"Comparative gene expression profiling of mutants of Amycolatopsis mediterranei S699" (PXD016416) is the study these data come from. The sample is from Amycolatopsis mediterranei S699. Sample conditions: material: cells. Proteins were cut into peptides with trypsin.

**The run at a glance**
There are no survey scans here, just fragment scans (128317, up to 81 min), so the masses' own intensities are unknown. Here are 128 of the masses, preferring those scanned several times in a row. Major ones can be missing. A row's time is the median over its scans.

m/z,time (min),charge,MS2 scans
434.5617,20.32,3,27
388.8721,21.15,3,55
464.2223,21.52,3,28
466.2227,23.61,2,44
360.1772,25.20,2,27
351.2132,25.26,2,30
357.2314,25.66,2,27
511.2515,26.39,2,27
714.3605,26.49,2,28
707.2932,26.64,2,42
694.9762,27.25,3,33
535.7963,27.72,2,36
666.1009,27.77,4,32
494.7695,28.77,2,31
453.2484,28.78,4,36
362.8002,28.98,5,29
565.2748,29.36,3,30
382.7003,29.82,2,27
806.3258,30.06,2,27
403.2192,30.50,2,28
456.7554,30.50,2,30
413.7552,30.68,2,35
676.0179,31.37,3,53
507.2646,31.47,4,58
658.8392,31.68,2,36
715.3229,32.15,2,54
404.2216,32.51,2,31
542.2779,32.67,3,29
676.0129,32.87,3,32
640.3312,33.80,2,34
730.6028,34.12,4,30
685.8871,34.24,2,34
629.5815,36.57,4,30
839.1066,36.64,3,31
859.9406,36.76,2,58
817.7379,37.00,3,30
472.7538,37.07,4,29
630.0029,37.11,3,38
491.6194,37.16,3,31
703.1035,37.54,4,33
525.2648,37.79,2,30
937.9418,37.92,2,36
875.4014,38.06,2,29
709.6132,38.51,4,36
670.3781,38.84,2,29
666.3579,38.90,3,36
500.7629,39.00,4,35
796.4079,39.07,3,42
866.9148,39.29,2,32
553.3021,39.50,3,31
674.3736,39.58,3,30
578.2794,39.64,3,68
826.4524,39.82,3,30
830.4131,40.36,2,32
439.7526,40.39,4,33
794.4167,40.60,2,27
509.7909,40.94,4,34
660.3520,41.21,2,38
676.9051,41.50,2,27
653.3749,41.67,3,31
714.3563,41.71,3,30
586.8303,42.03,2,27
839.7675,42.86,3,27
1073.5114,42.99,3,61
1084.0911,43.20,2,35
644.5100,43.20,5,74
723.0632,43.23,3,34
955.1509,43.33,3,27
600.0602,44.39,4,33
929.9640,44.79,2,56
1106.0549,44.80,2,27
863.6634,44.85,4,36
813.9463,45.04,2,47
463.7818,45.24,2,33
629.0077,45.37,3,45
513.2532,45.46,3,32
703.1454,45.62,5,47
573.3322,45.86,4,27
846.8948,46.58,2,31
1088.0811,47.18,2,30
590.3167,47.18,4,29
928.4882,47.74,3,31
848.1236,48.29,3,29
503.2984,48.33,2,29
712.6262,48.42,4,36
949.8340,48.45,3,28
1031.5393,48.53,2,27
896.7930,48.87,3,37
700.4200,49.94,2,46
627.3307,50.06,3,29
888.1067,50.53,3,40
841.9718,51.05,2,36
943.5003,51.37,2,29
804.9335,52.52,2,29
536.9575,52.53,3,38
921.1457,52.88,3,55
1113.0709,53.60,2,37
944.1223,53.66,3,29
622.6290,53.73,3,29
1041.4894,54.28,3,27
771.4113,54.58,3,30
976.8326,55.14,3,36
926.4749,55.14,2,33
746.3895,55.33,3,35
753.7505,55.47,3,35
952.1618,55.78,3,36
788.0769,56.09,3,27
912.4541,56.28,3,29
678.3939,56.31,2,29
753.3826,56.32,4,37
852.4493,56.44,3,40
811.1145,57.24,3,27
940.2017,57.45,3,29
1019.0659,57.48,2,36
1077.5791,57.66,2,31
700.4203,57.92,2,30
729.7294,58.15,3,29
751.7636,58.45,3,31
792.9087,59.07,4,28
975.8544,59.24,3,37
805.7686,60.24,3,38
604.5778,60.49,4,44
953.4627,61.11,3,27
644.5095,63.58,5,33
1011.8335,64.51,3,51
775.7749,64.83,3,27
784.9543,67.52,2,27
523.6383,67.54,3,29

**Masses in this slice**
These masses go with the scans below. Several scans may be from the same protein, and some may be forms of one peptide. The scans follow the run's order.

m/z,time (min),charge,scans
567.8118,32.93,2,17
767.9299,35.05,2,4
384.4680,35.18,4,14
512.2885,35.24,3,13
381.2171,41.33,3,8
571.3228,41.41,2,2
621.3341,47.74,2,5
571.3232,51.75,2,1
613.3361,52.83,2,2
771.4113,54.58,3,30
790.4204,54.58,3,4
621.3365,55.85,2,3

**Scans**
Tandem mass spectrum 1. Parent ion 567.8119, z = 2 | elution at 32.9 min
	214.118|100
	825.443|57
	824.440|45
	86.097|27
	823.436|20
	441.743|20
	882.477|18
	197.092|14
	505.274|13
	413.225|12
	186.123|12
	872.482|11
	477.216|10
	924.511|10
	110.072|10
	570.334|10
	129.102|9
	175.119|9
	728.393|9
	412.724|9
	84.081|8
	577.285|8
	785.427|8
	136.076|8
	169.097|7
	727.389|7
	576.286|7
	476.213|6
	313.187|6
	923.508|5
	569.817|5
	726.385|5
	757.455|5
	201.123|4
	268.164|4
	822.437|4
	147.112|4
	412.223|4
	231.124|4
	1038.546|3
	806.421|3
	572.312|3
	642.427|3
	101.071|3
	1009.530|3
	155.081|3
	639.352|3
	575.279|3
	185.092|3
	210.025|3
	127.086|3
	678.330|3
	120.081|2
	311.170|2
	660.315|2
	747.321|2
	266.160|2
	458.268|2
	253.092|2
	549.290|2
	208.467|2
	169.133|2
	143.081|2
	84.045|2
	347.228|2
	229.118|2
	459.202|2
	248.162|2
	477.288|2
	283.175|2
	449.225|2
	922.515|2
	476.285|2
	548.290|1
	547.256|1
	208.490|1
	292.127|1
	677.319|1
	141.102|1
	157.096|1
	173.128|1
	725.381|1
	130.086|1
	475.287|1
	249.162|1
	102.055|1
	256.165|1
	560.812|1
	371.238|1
Fragment matches:
214.118: b2
197.092: b2-NH3
186.123: a2
129.102: y1-H2O
84.081: imm K-NH3
136.076: imm Y
476.213: int PSYQ
313.187: b3
822.437: y7
147.112: y1
101.071: imm Q
575.279: int PSYQV
311.170: y5-NH3^2+
84.045: imm Q-NH3
347.228: y3
248.162: y2
725.381: y6
130.086: y1-NH3
475.287: y4
Ranked matches:
  VNVPSYQVTK (confidence 99%)
From: Small ribosomal subunit protein uS4 (rpsD, A0A9R0NRC1)

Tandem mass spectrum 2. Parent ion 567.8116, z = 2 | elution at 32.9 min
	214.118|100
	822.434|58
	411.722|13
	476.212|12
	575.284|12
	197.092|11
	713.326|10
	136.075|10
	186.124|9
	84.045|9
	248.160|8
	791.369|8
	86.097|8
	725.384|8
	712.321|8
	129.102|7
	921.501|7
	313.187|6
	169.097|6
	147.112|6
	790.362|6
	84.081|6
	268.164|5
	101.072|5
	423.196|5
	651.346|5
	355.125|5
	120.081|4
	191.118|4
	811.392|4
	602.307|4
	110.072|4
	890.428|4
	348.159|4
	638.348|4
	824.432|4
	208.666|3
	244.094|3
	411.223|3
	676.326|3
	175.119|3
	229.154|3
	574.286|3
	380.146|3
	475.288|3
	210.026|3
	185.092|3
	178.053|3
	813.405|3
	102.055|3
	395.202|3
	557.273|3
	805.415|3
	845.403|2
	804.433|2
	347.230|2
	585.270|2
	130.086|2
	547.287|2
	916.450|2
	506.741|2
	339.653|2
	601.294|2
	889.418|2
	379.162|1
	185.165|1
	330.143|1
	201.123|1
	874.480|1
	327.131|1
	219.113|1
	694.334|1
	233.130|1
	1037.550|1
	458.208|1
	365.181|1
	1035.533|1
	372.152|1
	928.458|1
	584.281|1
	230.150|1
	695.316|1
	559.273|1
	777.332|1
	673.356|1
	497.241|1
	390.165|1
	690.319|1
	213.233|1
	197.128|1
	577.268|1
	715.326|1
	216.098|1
Same precursor as scan 1 and at about the same time. Shared peaks include scan 1's b2, b3, y1, y2, y3, y4, y6 and y7.
Fragment matches:
214.118: b2
822.434: y7
411.722: y7^2+
476.212: int PSYQ
575.284: int PSYQV
197.092: b2-NH3
136.075: imm Y
186.124: a2
84.045: imm Q-NH3
248.160: y2
725.384: y6
129.102: y1-H2O
921.501: y8
313.187: b3
147.112: y1
84.081: imm K-NH3
101.072: imm Q
638.348: y5
676.326: int PSYQVT
475.288: y4
185.092: int PS
805.415: y7-NH3
804.433: y7-H2O
347.230: y3
130.086: y1-NH3
379.162: int SYQ
201.123: int VT
1035.533: y9
230.150: y2-H2O
197.128: int VP
Ranked matches:
  VNVPSYQVTK (confidence 99%)
From: Small ribosomal subunit protein uS4 (rpsD, A0A9R0NRC1)

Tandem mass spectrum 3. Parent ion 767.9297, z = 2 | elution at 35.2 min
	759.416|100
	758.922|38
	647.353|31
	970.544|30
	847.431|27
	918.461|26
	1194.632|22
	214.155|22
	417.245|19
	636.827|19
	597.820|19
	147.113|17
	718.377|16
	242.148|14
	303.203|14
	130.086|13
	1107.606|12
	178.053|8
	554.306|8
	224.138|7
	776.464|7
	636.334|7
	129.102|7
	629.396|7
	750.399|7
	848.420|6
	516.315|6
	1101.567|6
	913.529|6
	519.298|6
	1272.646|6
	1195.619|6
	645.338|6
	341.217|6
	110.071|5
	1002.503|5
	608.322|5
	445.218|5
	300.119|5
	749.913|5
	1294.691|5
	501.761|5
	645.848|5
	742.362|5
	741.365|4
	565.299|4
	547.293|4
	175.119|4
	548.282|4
Fragment matches:
759.416: precursor-NH3^2+
758.922: precursor-H2O^2+
647.353: y12^2+
970.544: y9
1194.632: y11
214.155: a2
417.245: y4
636.827: b12-NH3^2+
597.820: y11^2+
147.113: y1
242.148: b2
303.203: y3
130.086: y1-NH3
1107.606: y10
554.306: y10^2+
224.138: b2-H2O
776.464: y7
636.334: b12-H2O^2+
129.102: y1-H2O
629.396: y6
516.315: y5
1101.567: b10-NH3
913.529: y8
1272.646: b12-NH3
645.338: b12^2+
341.217: b3
110.071: imm H
1002.503: b9-NH3
608.322: b11-NH3^2+
445.218: b8-NH3^2+
501.761: b9-NH3^2+
742.362: b7-NH3
565.299: b5
547.293: b5-H2O
548.282: b5-NH3
Ranked matches:
  QLVSHGHFLVNGVK (confidence 99%)
From: Small ribosomal subunit protein uS4 (rpsD, A0A9R0NRC1)

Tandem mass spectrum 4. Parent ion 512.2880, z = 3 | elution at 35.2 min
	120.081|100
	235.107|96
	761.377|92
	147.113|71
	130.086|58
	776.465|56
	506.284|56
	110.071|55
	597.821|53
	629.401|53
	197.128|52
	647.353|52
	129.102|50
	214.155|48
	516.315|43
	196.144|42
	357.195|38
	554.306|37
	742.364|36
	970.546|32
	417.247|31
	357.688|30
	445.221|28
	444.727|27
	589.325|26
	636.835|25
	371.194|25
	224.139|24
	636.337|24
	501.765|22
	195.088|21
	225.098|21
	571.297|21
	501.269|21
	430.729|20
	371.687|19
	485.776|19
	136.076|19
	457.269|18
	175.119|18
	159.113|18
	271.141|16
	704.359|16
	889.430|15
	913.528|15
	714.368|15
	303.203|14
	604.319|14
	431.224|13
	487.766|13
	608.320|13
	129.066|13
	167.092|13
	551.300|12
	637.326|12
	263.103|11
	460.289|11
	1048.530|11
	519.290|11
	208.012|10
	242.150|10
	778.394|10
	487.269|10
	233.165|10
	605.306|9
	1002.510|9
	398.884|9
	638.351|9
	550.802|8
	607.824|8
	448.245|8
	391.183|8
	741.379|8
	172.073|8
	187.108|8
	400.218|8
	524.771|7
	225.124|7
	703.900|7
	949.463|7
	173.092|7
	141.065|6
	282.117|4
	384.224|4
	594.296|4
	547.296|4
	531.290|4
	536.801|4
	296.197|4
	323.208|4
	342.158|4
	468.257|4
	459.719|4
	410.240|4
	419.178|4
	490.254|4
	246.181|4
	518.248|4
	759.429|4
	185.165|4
Same neutral mass as scan 3, at another charge and at about the same time. Recurring here: that scan's y5, y6, y7, y8, y9, y10^2+, y11^2+ and y12^2+.
Fragment matches:
120.081: imm F
147.113: y1
130.086: y1-NH3
776.465: y7
506.284: precursor-H2O^3+
110.071: imm H
597.821: y11^2+
629.401: y6
647.353: y12^2+
129.102: y1-H2O
214.155: a2
516.315: y5
554.306: y10^2+
742.364: b7-NH3
970.546: y9
417.247: y4
445.221: b8-NH3^2+
444.727: b8-H2O^2+
636.835: b12-NH3^2+
371.194: b7-H2O^2+
224.139: b2-H2O
636.337: b12-H2O^2+
501.765: b9-NH3^2+
195.088: int HG
225.098: int SH
501.269: b9-H2O^2+
371.687: b7-NH3^2+
485.776: y9^2+
457.269: y8^2+
159.113: int VS-CO
271.141: int VNG
889.430: b8-NH3
913.528: y8
303.203: y3
604.319: b6-H2O
608.320: b11-NH3^2+
167.092: int HG-CO
551.300: b10-NH3^2+
242.150: b2
605.306: b6-NH3
1002.510: b9-NH3
398.884: y11^3+
638.351: y12-H2O^2+
550.802: b10-H2O^2+
607.824: b11-H2O^2+
741.379: b7-H2O
172.073: int NG
187.108: int VS
400.218: y4-NH3
225.124: b2-NH3
703.900: y13^2+
282.117: int SHG
384.224: int LVNG
547.296: b5-H2O
323.208: b3-H2O
342.158: int GHF
410.240: b4-H2O
419.178: int SHGH
246.181: y2
Ranked matches:
  QLVSHGHFLVNGVK (confidence 99%)
From: Small ribosomal subunit protein uS4 (rpsD, A0A9R0NRC1)

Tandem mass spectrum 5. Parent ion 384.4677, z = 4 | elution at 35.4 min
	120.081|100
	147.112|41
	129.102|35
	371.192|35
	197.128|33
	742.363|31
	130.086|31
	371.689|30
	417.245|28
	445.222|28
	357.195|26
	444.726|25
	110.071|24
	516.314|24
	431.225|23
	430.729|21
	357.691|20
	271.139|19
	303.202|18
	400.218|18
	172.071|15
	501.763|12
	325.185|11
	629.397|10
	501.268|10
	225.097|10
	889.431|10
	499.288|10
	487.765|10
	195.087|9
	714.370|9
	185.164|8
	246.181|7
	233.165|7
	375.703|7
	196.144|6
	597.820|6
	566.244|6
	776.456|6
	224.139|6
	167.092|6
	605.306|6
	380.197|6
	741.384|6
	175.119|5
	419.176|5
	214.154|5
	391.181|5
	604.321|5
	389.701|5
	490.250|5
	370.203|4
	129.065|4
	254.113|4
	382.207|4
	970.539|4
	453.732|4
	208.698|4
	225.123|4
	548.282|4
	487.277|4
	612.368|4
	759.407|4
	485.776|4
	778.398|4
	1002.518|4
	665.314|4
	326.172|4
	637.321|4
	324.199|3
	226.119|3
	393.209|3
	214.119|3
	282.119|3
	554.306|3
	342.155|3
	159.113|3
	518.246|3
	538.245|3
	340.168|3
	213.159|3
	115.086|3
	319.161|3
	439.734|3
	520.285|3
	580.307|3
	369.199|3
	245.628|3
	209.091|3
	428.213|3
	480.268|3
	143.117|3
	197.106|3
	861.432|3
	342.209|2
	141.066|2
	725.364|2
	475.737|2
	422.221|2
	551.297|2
Same neutral mass as scan 4, in a different charge state and at about the same time. Shared peaks include scan 4's y3, y4, y5, y6, y9, y9^2+, y10^2+ and y11^2+.
Fragment matches:
120.081: imm F
147.112: y1
129.102: y1-H2O
371.192: b7-H2O^2+
742.363: b7-NH3
130.086: y1-NH3
417.245: y4
445.222: b8-NH3^2+
444.726: b8-H2O^2+
110.071: imm H
516.314: y5
271.139: int VNG
303.202: y3
400.218: y4-NH3
172.071: int NG
501.763: b9-NH3^2+
629.397: y6
501.268: b9-H2O^2+
225.097: int SH
889.431: b8-NH3
499.288: y5-NH3
195.087: int HG
185.164: int LV-CO
246.181: y2
597.820: y11^2+
224.139: b2-H2O
167.092: int HG-CO
605.306: b6-NH3
380.197: b7^2+
741.384: b7-H2O
419.176: int SHGH
214.154: a2
604.321: b6-H2O
970.539: y9
453.732: b8^2+
225.123: b2-NH3
548.282: b5-NH3
612.368: y6-NH3
485.776: y9^2+
1002.518: b9-NH3
214.119: int VN
282.119: int SHG
554.306: y10^2+
342.155: int GHF
213.159: int LV
551.297: b10-NH3^2+
Ranked matches:
  QLVSHGHFLVNGVK (confidence 99%)
From: Small ribosomal subunit protein uS4 (rpsD, A0A9R0NRC1)

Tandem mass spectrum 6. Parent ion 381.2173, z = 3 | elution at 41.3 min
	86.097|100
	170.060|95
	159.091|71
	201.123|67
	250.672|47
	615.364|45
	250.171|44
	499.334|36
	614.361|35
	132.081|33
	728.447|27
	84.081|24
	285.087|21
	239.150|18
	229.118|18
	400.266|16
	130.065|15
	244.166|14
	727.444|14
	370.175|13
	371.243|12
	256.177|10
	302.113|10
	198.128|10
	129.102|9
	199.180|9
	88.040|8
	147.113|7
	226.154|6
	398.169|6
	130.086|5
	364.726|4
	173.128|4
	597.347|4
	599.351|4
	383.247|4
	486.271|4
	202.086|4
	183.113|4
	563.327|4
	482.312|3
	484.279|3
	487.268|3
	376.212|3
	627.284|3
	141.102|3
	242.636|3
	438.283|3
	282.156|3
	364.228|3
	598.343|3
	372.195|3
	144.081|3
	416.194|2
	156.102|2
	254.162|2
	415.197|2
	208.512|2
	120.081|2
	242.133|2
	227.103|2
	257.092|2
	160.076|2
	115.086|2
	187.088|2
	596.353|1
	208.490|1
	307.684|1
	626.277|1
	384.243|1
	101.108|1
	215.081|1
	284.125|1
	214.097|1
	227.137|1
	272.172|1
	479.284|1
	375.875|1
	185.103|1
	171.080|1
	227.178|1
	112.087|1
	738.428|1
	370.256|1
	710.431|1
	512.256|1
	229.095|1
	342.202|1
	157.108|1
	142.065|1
Fragment matches:
86.097: imm L/I
159.091: imm W
250.171: y4^2+
499.334: y4
614.361: y5
84.081: imm K-NH3
400.266: y3
244.166: y2
727.444: y6
302.113: b2
129.102: y1-H2O
88.040: imm D
147.113: y1
226.154: y2-H2O
130.086: y1-NH3
482.312: y4-NH3
364.228: y6^2+
415.197: b3
596.353: y5-H2O
307.684: y5^2+
101.108: imm K
227.137: y2-NH3
112.087: imm R-NH3
342.202: int DII
Ranked matches:
  WDIIDVRPK (confidence 99%)
From: Small ribosomal subunit protein uS4 (rpsD, A0A9R0NRC1)

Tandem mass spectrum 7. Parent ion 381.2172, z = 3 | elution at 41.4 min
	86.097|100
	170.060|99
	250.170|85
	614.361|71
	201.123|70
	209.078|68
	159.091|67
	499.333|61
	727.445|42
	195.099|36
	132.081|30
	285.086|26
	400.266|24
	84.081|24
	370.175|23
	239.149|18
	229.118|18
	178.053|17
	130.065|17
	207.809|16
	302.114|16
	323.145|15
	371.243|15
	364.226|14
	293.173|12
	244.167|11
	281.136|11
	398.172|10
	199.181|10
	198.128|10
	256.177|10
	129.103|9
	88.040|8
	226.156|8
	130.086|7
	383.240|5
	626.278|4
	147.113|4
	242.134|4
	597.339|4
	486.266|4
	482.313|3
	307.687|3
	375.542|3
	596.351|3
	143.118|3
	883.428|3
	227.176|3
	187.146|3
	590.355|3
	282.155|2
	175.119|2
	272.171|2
The same precursor as scan 6 and at about the same time. Recurring here: that scan's y2, y3, y4, y4^2+, y5, y5^2+, y6 and y6^2+.
Fragment matches:
86.097: imm L/I
250.170: y4^2+
614.361: y5
201.123: int DI-CO
159.091: imm W
499.333: y4
727.445: y6
400.266: y3
84.081: imm K-NH3
229.118: int DI
302.114: b2
364.226: y6^2+
244.167: y2
199.181: int II-CO
256.177: int VR
129.103: y1-H2O
88.040: imm D
226.156: y2-H2O
130.086: y1-NH3
383.240: y3-NH3
147.113: y1
597.339: y5-NH3
482.313: y4-NH3
307.687: y5^2+
375.542: precursor-NH3^3+
596.351: y5-H2O
227.176: int II
Ranked matches:
  WDIIDVRPK (confidence 99%)
From: Small ribosomal subunit protein uS4 (rpsD, A0A9R0NRC1)

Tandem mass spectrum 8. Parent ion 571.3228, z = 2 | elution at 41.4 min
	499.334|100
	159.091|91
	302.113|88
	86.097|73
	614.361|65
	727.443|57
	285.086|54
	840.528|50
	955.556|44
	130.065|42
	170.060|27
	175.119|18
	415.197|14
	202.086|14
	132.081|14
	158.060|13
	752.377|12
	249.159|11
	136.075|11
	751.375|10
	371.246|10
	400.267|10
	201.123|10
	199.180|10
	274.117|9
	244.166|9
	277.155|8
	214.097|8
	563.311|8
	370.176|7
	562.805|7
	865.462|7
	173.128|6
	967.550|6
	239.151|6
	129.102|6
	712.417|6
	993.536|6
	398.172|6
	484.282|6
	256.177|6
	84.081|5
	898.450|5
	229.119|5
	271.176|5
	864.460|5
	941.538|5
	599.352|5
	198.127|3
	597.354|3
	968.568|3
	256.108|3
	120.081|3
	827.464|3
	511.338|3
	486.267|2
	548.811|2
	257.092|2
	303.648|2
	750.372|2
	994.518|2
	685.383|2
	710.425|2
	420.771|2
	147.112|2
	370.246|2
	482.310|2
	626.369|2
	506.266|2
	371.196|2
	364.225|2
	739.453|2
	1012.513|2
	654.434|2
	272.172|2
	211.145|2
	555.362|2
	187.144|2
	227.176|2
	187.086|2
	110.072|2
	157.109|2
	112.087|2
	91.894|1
Same neutral mass as scan 6, at another charge and at about the same time. Recurring here: scan 6's b3, y1, y2, y3, y4, y5, y6 and y6^2+.
Fragment matches:
499.334: y4
159.091: imm W
302.113: b2
86.097: imm L/I
614.361: y5
727.443: y6
840.528: y7
955.556: y8
415.197: b3
400.267: y3
201.123: int DI-CO
199.180: int II-CO
274.117: a2
244.166: y2
563.311: precursor-NH3^2+ iso1
562.805: precursor-NH3^2+
129.102: y1-H2O
256.177: int VR
84.081: imm K-NH3
229.119: int DI
710.425: y6-NH3
420.771: y7^2+
147.112: y1
482.310: y4-NH3
364.225: y6^2+
227.176: int II
112.087: imm R-NH3
Ranked matches:
  WDIIDVRPK (confidence 99%)
From: Small ribosomal subunit protein uS4 (rpsD, A0A9R0NRC1)

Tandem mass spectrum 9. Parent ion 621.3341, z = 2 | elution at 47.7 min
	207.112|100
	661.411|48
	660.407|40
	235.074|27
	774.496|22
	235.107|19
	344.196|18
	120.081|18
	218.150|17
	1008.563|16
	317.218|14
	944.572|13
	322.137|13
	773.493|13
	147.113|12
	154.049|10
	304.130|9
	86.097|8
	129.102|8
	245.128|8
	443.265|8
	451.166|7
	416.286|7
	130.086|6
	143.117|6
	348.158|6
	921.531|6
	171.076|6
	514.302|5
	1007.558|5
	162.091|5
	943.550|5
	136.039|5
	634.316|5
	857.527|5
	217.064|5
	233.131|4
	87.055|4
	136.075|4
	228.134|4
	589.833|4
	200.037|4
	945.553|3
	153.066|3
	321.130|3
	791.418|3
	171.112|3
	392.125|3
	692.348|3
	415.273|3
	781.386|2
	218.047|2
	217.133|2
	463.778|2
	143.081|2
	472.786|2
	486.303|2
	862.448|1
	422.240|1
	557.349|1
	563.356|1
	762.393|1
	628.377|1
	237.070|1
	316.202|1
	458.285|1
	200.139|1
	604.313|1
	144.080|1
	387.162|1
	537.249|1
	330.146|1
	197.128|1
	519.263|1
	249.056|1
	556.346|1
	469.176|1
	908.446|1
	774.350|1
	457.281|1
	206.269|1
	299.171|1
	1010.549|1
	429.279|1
Fragment matches:
207.112: a2
660.407: y6
235.074: int SM[Oxidation]
235.107: b2
344.196: int PFV
120.081: imm F
218.150: y2
317.218: y3
322.137: b3
773.493: y7
147.113: y1
304.130: b3-H2O
86.097: imm L/I
129.102: y1-H2O
245.128: int PF
443.265: int PFVV
451.166: b4-H2O
416.286: y4
130.086: y1-NH3
143.117: int VA-CO
348.158: int SM[Oxidation]L
514.302: int PFVVA
1007.558: y9
217.064: int SM[Oxidation]-H2O
171.112: int VA
217.133: int PF-CO
563.356: y5
200.139: y2-H2O
330.146: int SM[Oxidation]L-H2O
469.176: b4
457.281: int LPFV
Ranked matches:
  SFSM[Oxidation]LPFVVAK (confidence 99%)
From: Small ribosomal subunit protein uS4 (rpsD, A0A9R0NRC1)

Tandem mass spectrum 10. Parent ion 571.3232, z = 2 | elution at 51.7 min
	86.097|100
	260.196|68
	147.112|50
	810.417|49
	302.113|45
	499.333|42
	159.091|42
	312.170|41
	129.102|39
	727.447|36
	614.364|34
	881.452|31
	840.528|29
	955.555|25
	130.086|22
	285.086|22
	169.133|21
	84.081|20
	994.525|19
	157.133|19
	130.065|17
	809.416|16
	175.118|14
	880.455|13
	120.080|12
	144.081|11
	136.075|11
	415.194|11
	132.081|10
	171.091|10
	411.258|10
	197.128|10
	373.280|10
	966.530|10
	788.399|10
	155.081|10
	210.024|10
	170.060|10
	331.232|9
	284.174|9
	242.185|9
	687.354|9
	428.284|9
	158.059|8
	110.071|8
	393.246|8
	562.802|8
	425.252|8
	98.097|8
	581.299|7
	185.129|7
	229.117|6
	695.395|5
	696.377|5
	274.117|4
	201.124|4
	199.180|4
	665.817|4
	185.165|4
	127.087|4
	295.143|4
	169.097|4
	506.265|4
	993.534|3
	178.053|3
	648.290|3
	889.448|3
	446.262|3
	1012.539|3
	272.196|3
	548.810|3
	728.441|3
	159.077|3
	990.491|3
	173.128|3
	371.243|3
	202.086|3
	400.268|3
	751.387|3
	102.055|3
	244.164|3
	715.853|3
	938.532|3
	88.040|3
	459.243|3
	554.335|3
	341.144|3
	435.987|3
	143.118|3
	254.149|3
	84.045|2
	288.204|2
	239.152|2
Same precursor as scan 8, but 10 min later. The peaks in common include that scan's y1, y2, y3, y4, y5, y6, y7 and y8.
Fragment matches:
86.097: imm L/I
147.112: y1
302.113: b2
499.333: y4
159.091: imm W
129.102: y1-H2O
727.447: y6
614.364: y5
881.452: b7-NH3
840.528: y7
955.555: y8
130.086: y1-NH3
84.081: imm K-NH3
880.455: b7-H2O
415.194: b3
562.802: precursor-NH3^2+
229.117: int DI
274.117: a2
201.124: int DI-CO
400.268: y3
244.164: y2
938.532: y8-NH3
88.040: imm D
Ranked matches:
  WDIIDVRPK (confidence 99%)
From: Small ribosomal subunit protein uS4 (rpsD, A0A9R0NRC1)

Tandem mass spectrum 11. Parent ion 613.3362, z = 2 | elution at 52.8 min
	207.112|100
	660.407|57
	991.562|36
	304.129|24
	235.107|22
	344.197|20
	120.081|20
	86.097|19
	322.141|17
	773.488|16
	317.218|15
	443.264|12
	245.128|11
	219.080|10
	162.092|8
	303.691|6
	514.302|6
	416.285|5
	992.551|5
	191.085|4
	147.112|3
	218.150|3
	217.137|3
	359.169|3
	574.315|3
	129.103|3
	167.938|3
Compared with scan 9, the neutral mass is about 16.00 Da lighter. Recurring here: scan 9's b2, b3, y1, y2, y3, y4, y6 and y7. Moved by the same mass: that scan's y9 to 991.562.
Fragment matches:
207.112: a2
660.407: y6
991.562: y9
304.129: b3-H2O
235.107: b2
344.197: int PFV
120.081: imm F
86.097: imm L/I
322.141: b3
773.488: y7
317.218: y3
443.264: int PFVV
245.128: int PF
219.080: int SM
514.302: int PFVVA
416.285: y4
191.085: int SM-CO
147.112: y1
218.150: y2
129.103: y1-H2O
Ranked matches:
  SFSMLPFVVAK (confidence 99%)
From: Small ribosomal subunit protein uS4 (rpsD, A0A9R0NRC1)

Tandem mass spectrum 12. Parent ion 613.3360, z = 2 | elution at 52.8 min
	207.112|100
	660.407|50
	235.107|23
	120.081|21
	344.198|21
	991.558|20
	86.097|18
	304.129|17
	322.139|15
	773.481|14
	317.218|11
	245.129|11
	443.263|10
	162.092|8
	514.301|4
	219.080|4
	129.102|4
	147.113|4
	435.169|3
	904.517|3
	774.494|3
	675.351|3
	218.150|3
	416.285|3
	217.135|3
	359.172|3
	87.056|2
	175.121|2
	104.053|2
The same precursor as scan 11 and at about the same time. Recurring here: scan 11's b3, y1, y2, y3, y4, y6, y7 and y9.
Fragment matches:
207.112: a2
660.407: y6
235.107: b2
120.081: imm F
344.198: int PFV
991.558: y9
86.097: imm L/I
304.129: b3-H2O
322.139: b3
773.481: y7
317.218: y3
245.129: int ML
443.263: int PFVV
514.301: int PFVVA
219.080: int SM
129.102: y1-H2O
147.113: y1
435.169: b4-H2O
904.517: y8
218.150: y2
416.285: y4
217.135: int ML-CO
104.053: imm M
Ranked matches:
  SFSMLPFVVAK (confidence 99%)
From: Small ribosomal subunit protein uS4 (rpsD, A0A9R0NRC1)

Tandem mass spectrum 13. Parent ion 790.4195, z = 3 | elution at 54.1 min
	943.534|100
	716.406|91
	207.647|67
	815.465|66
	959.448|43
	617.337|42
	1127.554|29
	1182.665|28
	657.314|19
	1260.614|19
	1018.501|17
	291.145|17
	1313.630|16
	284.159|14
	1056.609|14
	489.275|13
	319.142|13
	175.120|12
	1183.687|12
Fragment matches:
943.534: y8
716.406: y6
815.465: y7
959.448: b8
617.337: y5
1127.554: b10
657.314: b11^2+
1313.630: b11
1056.609: y9
489.275: y4
175.120: y1
Ranked matches:
  ESFGD[Carbamidomethyl]RPIPAWLQVVQSNLR (confidence 15%)
  E[Carbamidomethyl]SFGDRPIPAWLQVVQSNLR (confidence 15%)
From: Small ribosomal subunit protein uS4 (rpsD, A0A9R0NRC1), if the peptide is right

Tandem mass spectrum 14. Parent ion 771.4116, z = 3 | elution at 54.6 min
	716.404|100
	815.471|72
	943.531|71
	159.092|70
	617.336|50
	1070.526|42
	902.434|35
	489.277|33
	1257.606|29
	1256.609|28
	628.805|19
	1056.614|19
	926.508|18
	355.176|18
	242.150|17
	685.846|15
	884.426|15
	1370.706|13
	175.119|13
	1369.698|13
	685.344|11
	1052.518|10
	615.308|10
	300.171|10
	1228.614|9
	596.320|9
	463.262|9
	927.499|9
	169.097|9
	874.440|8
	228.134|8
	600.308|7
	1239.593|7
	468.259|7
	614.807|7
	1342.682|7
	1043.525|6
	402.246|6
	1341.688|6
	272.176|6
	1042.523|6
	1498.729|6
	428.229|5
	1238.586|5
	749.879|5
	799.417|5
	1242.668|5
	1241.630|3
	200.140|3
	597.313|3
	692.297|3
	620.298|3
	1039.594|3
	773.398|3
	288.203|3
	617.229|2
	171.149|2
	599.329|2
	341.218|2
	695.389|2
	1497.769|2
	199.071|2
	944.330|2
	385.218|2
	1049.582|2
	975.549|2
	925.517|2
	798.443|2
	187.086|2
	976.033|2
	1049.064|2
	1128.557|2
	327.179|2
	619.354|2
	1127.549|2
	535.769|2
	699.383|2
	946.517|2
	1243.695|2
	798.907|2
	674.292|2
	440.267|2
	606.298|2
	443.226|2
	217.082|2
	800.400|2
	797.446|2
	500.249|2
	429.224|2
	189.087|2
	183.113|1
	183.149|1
Fragment matches:
716.404: y6
815.471: y7
943.531: y8
159.092: imm W
617.336: y5
1070.526: b10
902.434: b8
489.277: y4
1257.606: b11 iso1
1256.609: b11
628.805: b11^2+
1056.614: y9
926.508: y8-NH3
355.176: int PAW
242.150: int LQ
685.846: b12^2+ iso1
884.426: b8-H2O
1370.706: b12 iso1
175.119: y1
1369.698: b12
685.344: b12^2+
1052.518: b10-H2O
300.171: y5-H2O^2+
1228.614: a11
596.320: int PAWLQ
463.262: y8-H2O^2+
169.097: int PA
874.440: a8
228.134: int QV
600.308: y5-NH3
1239.593: b11-NH3
468.259: int IPAW
1342.682: a12 iso1
402.246: y3
1341.688: a12
428.229: int WLQ
1238.586: b11-H2O
200.140: int QV-CO
692.297: b6
620.298: b11-NH3^2+
1039.594: y9-NH3
288.203: y2
599.329: y5-H2O
341.218: int LQV
695.389: int PAWLQV
199.071: b2-H2O
385.218: y3-NH3
925.517: y8-H2O
798.443: y7-NH3
535.769: b10^2+
699.383: y6-NH3
946.517: y16^2+
798.907: b14^2+
674.292: b6-H2O
443.226: int QSNL
217.082: b2
500.249: b9^2+
189.087: a2
Ranked matches:
  ESFGDRPIPAWLQVVQSNLR (confidence 99%)
From: Small ribosomal subunit protein uS4 (rpsD, A0A9R0NRC1)

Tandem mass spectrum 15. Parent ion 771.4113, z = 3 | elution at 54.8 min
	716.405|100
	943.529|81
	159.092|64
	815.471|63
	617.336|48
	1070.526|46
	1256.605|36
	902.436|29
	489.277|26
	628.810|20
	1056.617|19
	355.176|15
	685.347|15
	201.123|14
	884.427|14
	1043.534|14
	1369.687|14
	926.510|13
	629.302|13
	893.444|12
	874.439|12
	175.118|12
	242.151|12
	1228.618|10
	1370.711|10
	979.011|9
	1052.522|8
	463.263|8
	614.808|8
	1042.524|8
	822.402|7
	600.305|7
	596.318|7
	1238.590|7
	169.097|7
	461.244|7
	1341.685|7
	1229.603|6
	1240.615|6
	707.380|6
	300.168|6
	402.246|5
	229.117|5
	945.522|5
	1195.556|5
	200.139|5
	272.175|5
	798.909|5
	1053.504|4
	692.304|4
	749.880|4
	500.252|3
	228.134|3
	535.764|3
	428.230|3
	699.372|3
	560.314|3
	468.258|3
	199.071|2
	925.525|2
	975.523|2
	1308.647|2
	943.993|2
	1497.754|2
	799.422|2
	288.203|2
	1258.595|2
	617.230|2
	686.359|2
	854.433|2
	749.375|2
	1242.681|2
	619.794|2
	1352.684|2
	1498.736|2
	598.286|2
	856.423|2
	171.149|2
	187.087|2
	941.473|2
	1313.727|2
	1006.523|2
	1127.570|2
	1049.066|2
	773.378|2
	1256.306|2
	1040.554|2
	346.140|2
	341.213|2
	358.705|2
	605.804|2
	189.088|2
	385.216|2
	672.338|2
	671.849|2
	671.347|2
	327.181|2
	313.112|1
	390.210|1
Same precursor as scan 14 and at about the same time. Shared peaks include that scan's y2, y3, y4, y5, y6, y7, y8 and y9.
Fragment matches:
716.405: y6
943.529: y8
159.092: imm W
815.471: y7
617.336: y5
1070.526: b10
1256.605: b11
902.436: b8
489.277: y4
628.810: b11^2+
1056.617: y9
355.176: int PAW
685.347: b12^2+
884.427: b8-H2O
1369.687: b12
926.510: y8-NH3
874.439: a8
175.118: y1
242.151: int LQ
1052.522: b10-H2O
463.263: y8-H2O^2+
1042.524: a10
600.305: y5-NH3
596.318: int PAWLQ
1238.590: b11-H2O
169.097: int PA
1341.685: a12
300.168: y5-H2O^2+
402.246: y3
200.139: int QV-CO
798.909: b14^2+
1053.504: b10-NH3
692.304: b6
500.252: b9^2+
228.134: int QV
535.764: b10^2+
428.230: int WLQ
699.372: y6-NH3
468.258: int IPAW
199.071: b2-H2O
925.525: y8-H2O
1497.754: b13
288.203: y2
749.375: b13^2+
619.794: b11-H2O^2+
1313.727: y11
346.140: b3-H2O
358.705: y6^2+
189.088: a2
385.216: y3-NH3
Ranked matches:
  ESFGDRPIPAWLQVVQSNLR (confidence 99%)
From: Small ribosomal subunit protein uS4 (rpsD, A0A9R0NRC1)

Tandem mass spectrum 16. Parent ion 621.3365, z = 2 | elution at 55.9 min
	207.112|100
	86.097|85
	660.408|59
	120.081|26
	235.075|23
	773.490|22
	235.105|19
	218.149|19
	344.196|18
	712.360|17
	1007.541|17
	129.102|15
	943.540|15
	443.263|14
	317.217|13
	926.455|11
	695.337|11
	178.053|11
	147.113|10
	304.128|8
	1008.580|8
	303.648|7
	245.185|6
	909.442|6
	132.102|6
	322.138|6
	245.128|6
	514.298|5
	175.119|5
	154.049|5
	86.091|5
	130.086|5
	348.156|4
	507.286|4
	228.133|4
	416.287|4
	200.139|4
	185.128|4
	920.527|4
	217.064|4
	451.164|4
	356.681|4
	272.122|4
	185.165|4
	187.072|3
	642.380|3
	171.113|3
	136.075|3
The same precursor as scan 9, but 8 min later. Shared peaks include scan 9's b2, b3, y1, y2, y3, y4, y6 and y7.
Fragment matches:
207.112: a2
86.097: imm L/I
660.408: y6
120.081: imm F
235.075: int SM[Oxidation]
773.490: y7
235.105: b2
218.149: y2
344.196: int PFV
129.102: y1-H2O
443.263: int PFVV
317.217: y3
147.113: y1
304.128: b3-H2O
322.138: b3
245.128: int PF
514.298: int PFVVA
130.086: y1-NH3
348.156: int SM[Oxidation]L
416.287: y4
200.139: y2-H2O
920.527: y8
217.064: int SM[Oxidation]-H2O
451.164: b4-H2O
171.113: int VA
Ranked matches:
  SFSM[Oxidation]LPFVVAK (confidence 99%)
From: Small ribosomal subunit protein uS4 (rpsD, A0A9R0NRC1)

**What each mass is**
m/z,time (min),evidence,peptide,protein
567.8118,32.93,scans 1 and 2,VNVPSYQVTK,rpsD
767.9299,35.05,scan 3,QLVSHGHFLVNGVK,rpsD
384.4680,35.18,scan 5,QLVSHGHFLVNGVK,rpsD
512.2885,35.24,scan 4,QLVSHGHFLVNGVK,rpsD
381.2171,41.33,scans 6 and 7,WDIIDVRPK,rpsD
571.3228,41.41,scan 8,WDIIDVRPK,rpsD
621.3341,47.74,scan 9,SFSM[Oxidation]LPFVVAK,rpsD
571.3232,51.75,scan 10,WDIIDVRPK,rpsD
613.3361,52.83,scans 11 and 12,SFSMLPFVVAK,rpsD
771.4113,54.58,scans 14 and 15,ESFGDRPIPAWLQVVQSNLR,rpsD
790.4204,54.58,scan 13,ESFGD[Carbamidomethyl]RPIPAWLQVVQSNLR (only a guess),"rpsD, if the peptide is right"
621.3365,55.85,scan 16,SFSM[Oxidation]LPFVVAK,rpsD

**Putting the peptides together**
- Scans 1, 2, 3, 4, 5, 6, 7, 8, 9, 10, 11, 12, 14, 15 and 16: 5 peptides of Small ribosomal subunit protein uS4 (rpsD, A0A9R0NRC1). These scans cover residues 111-174 of its 201 residues. Scan 13 may belong here too.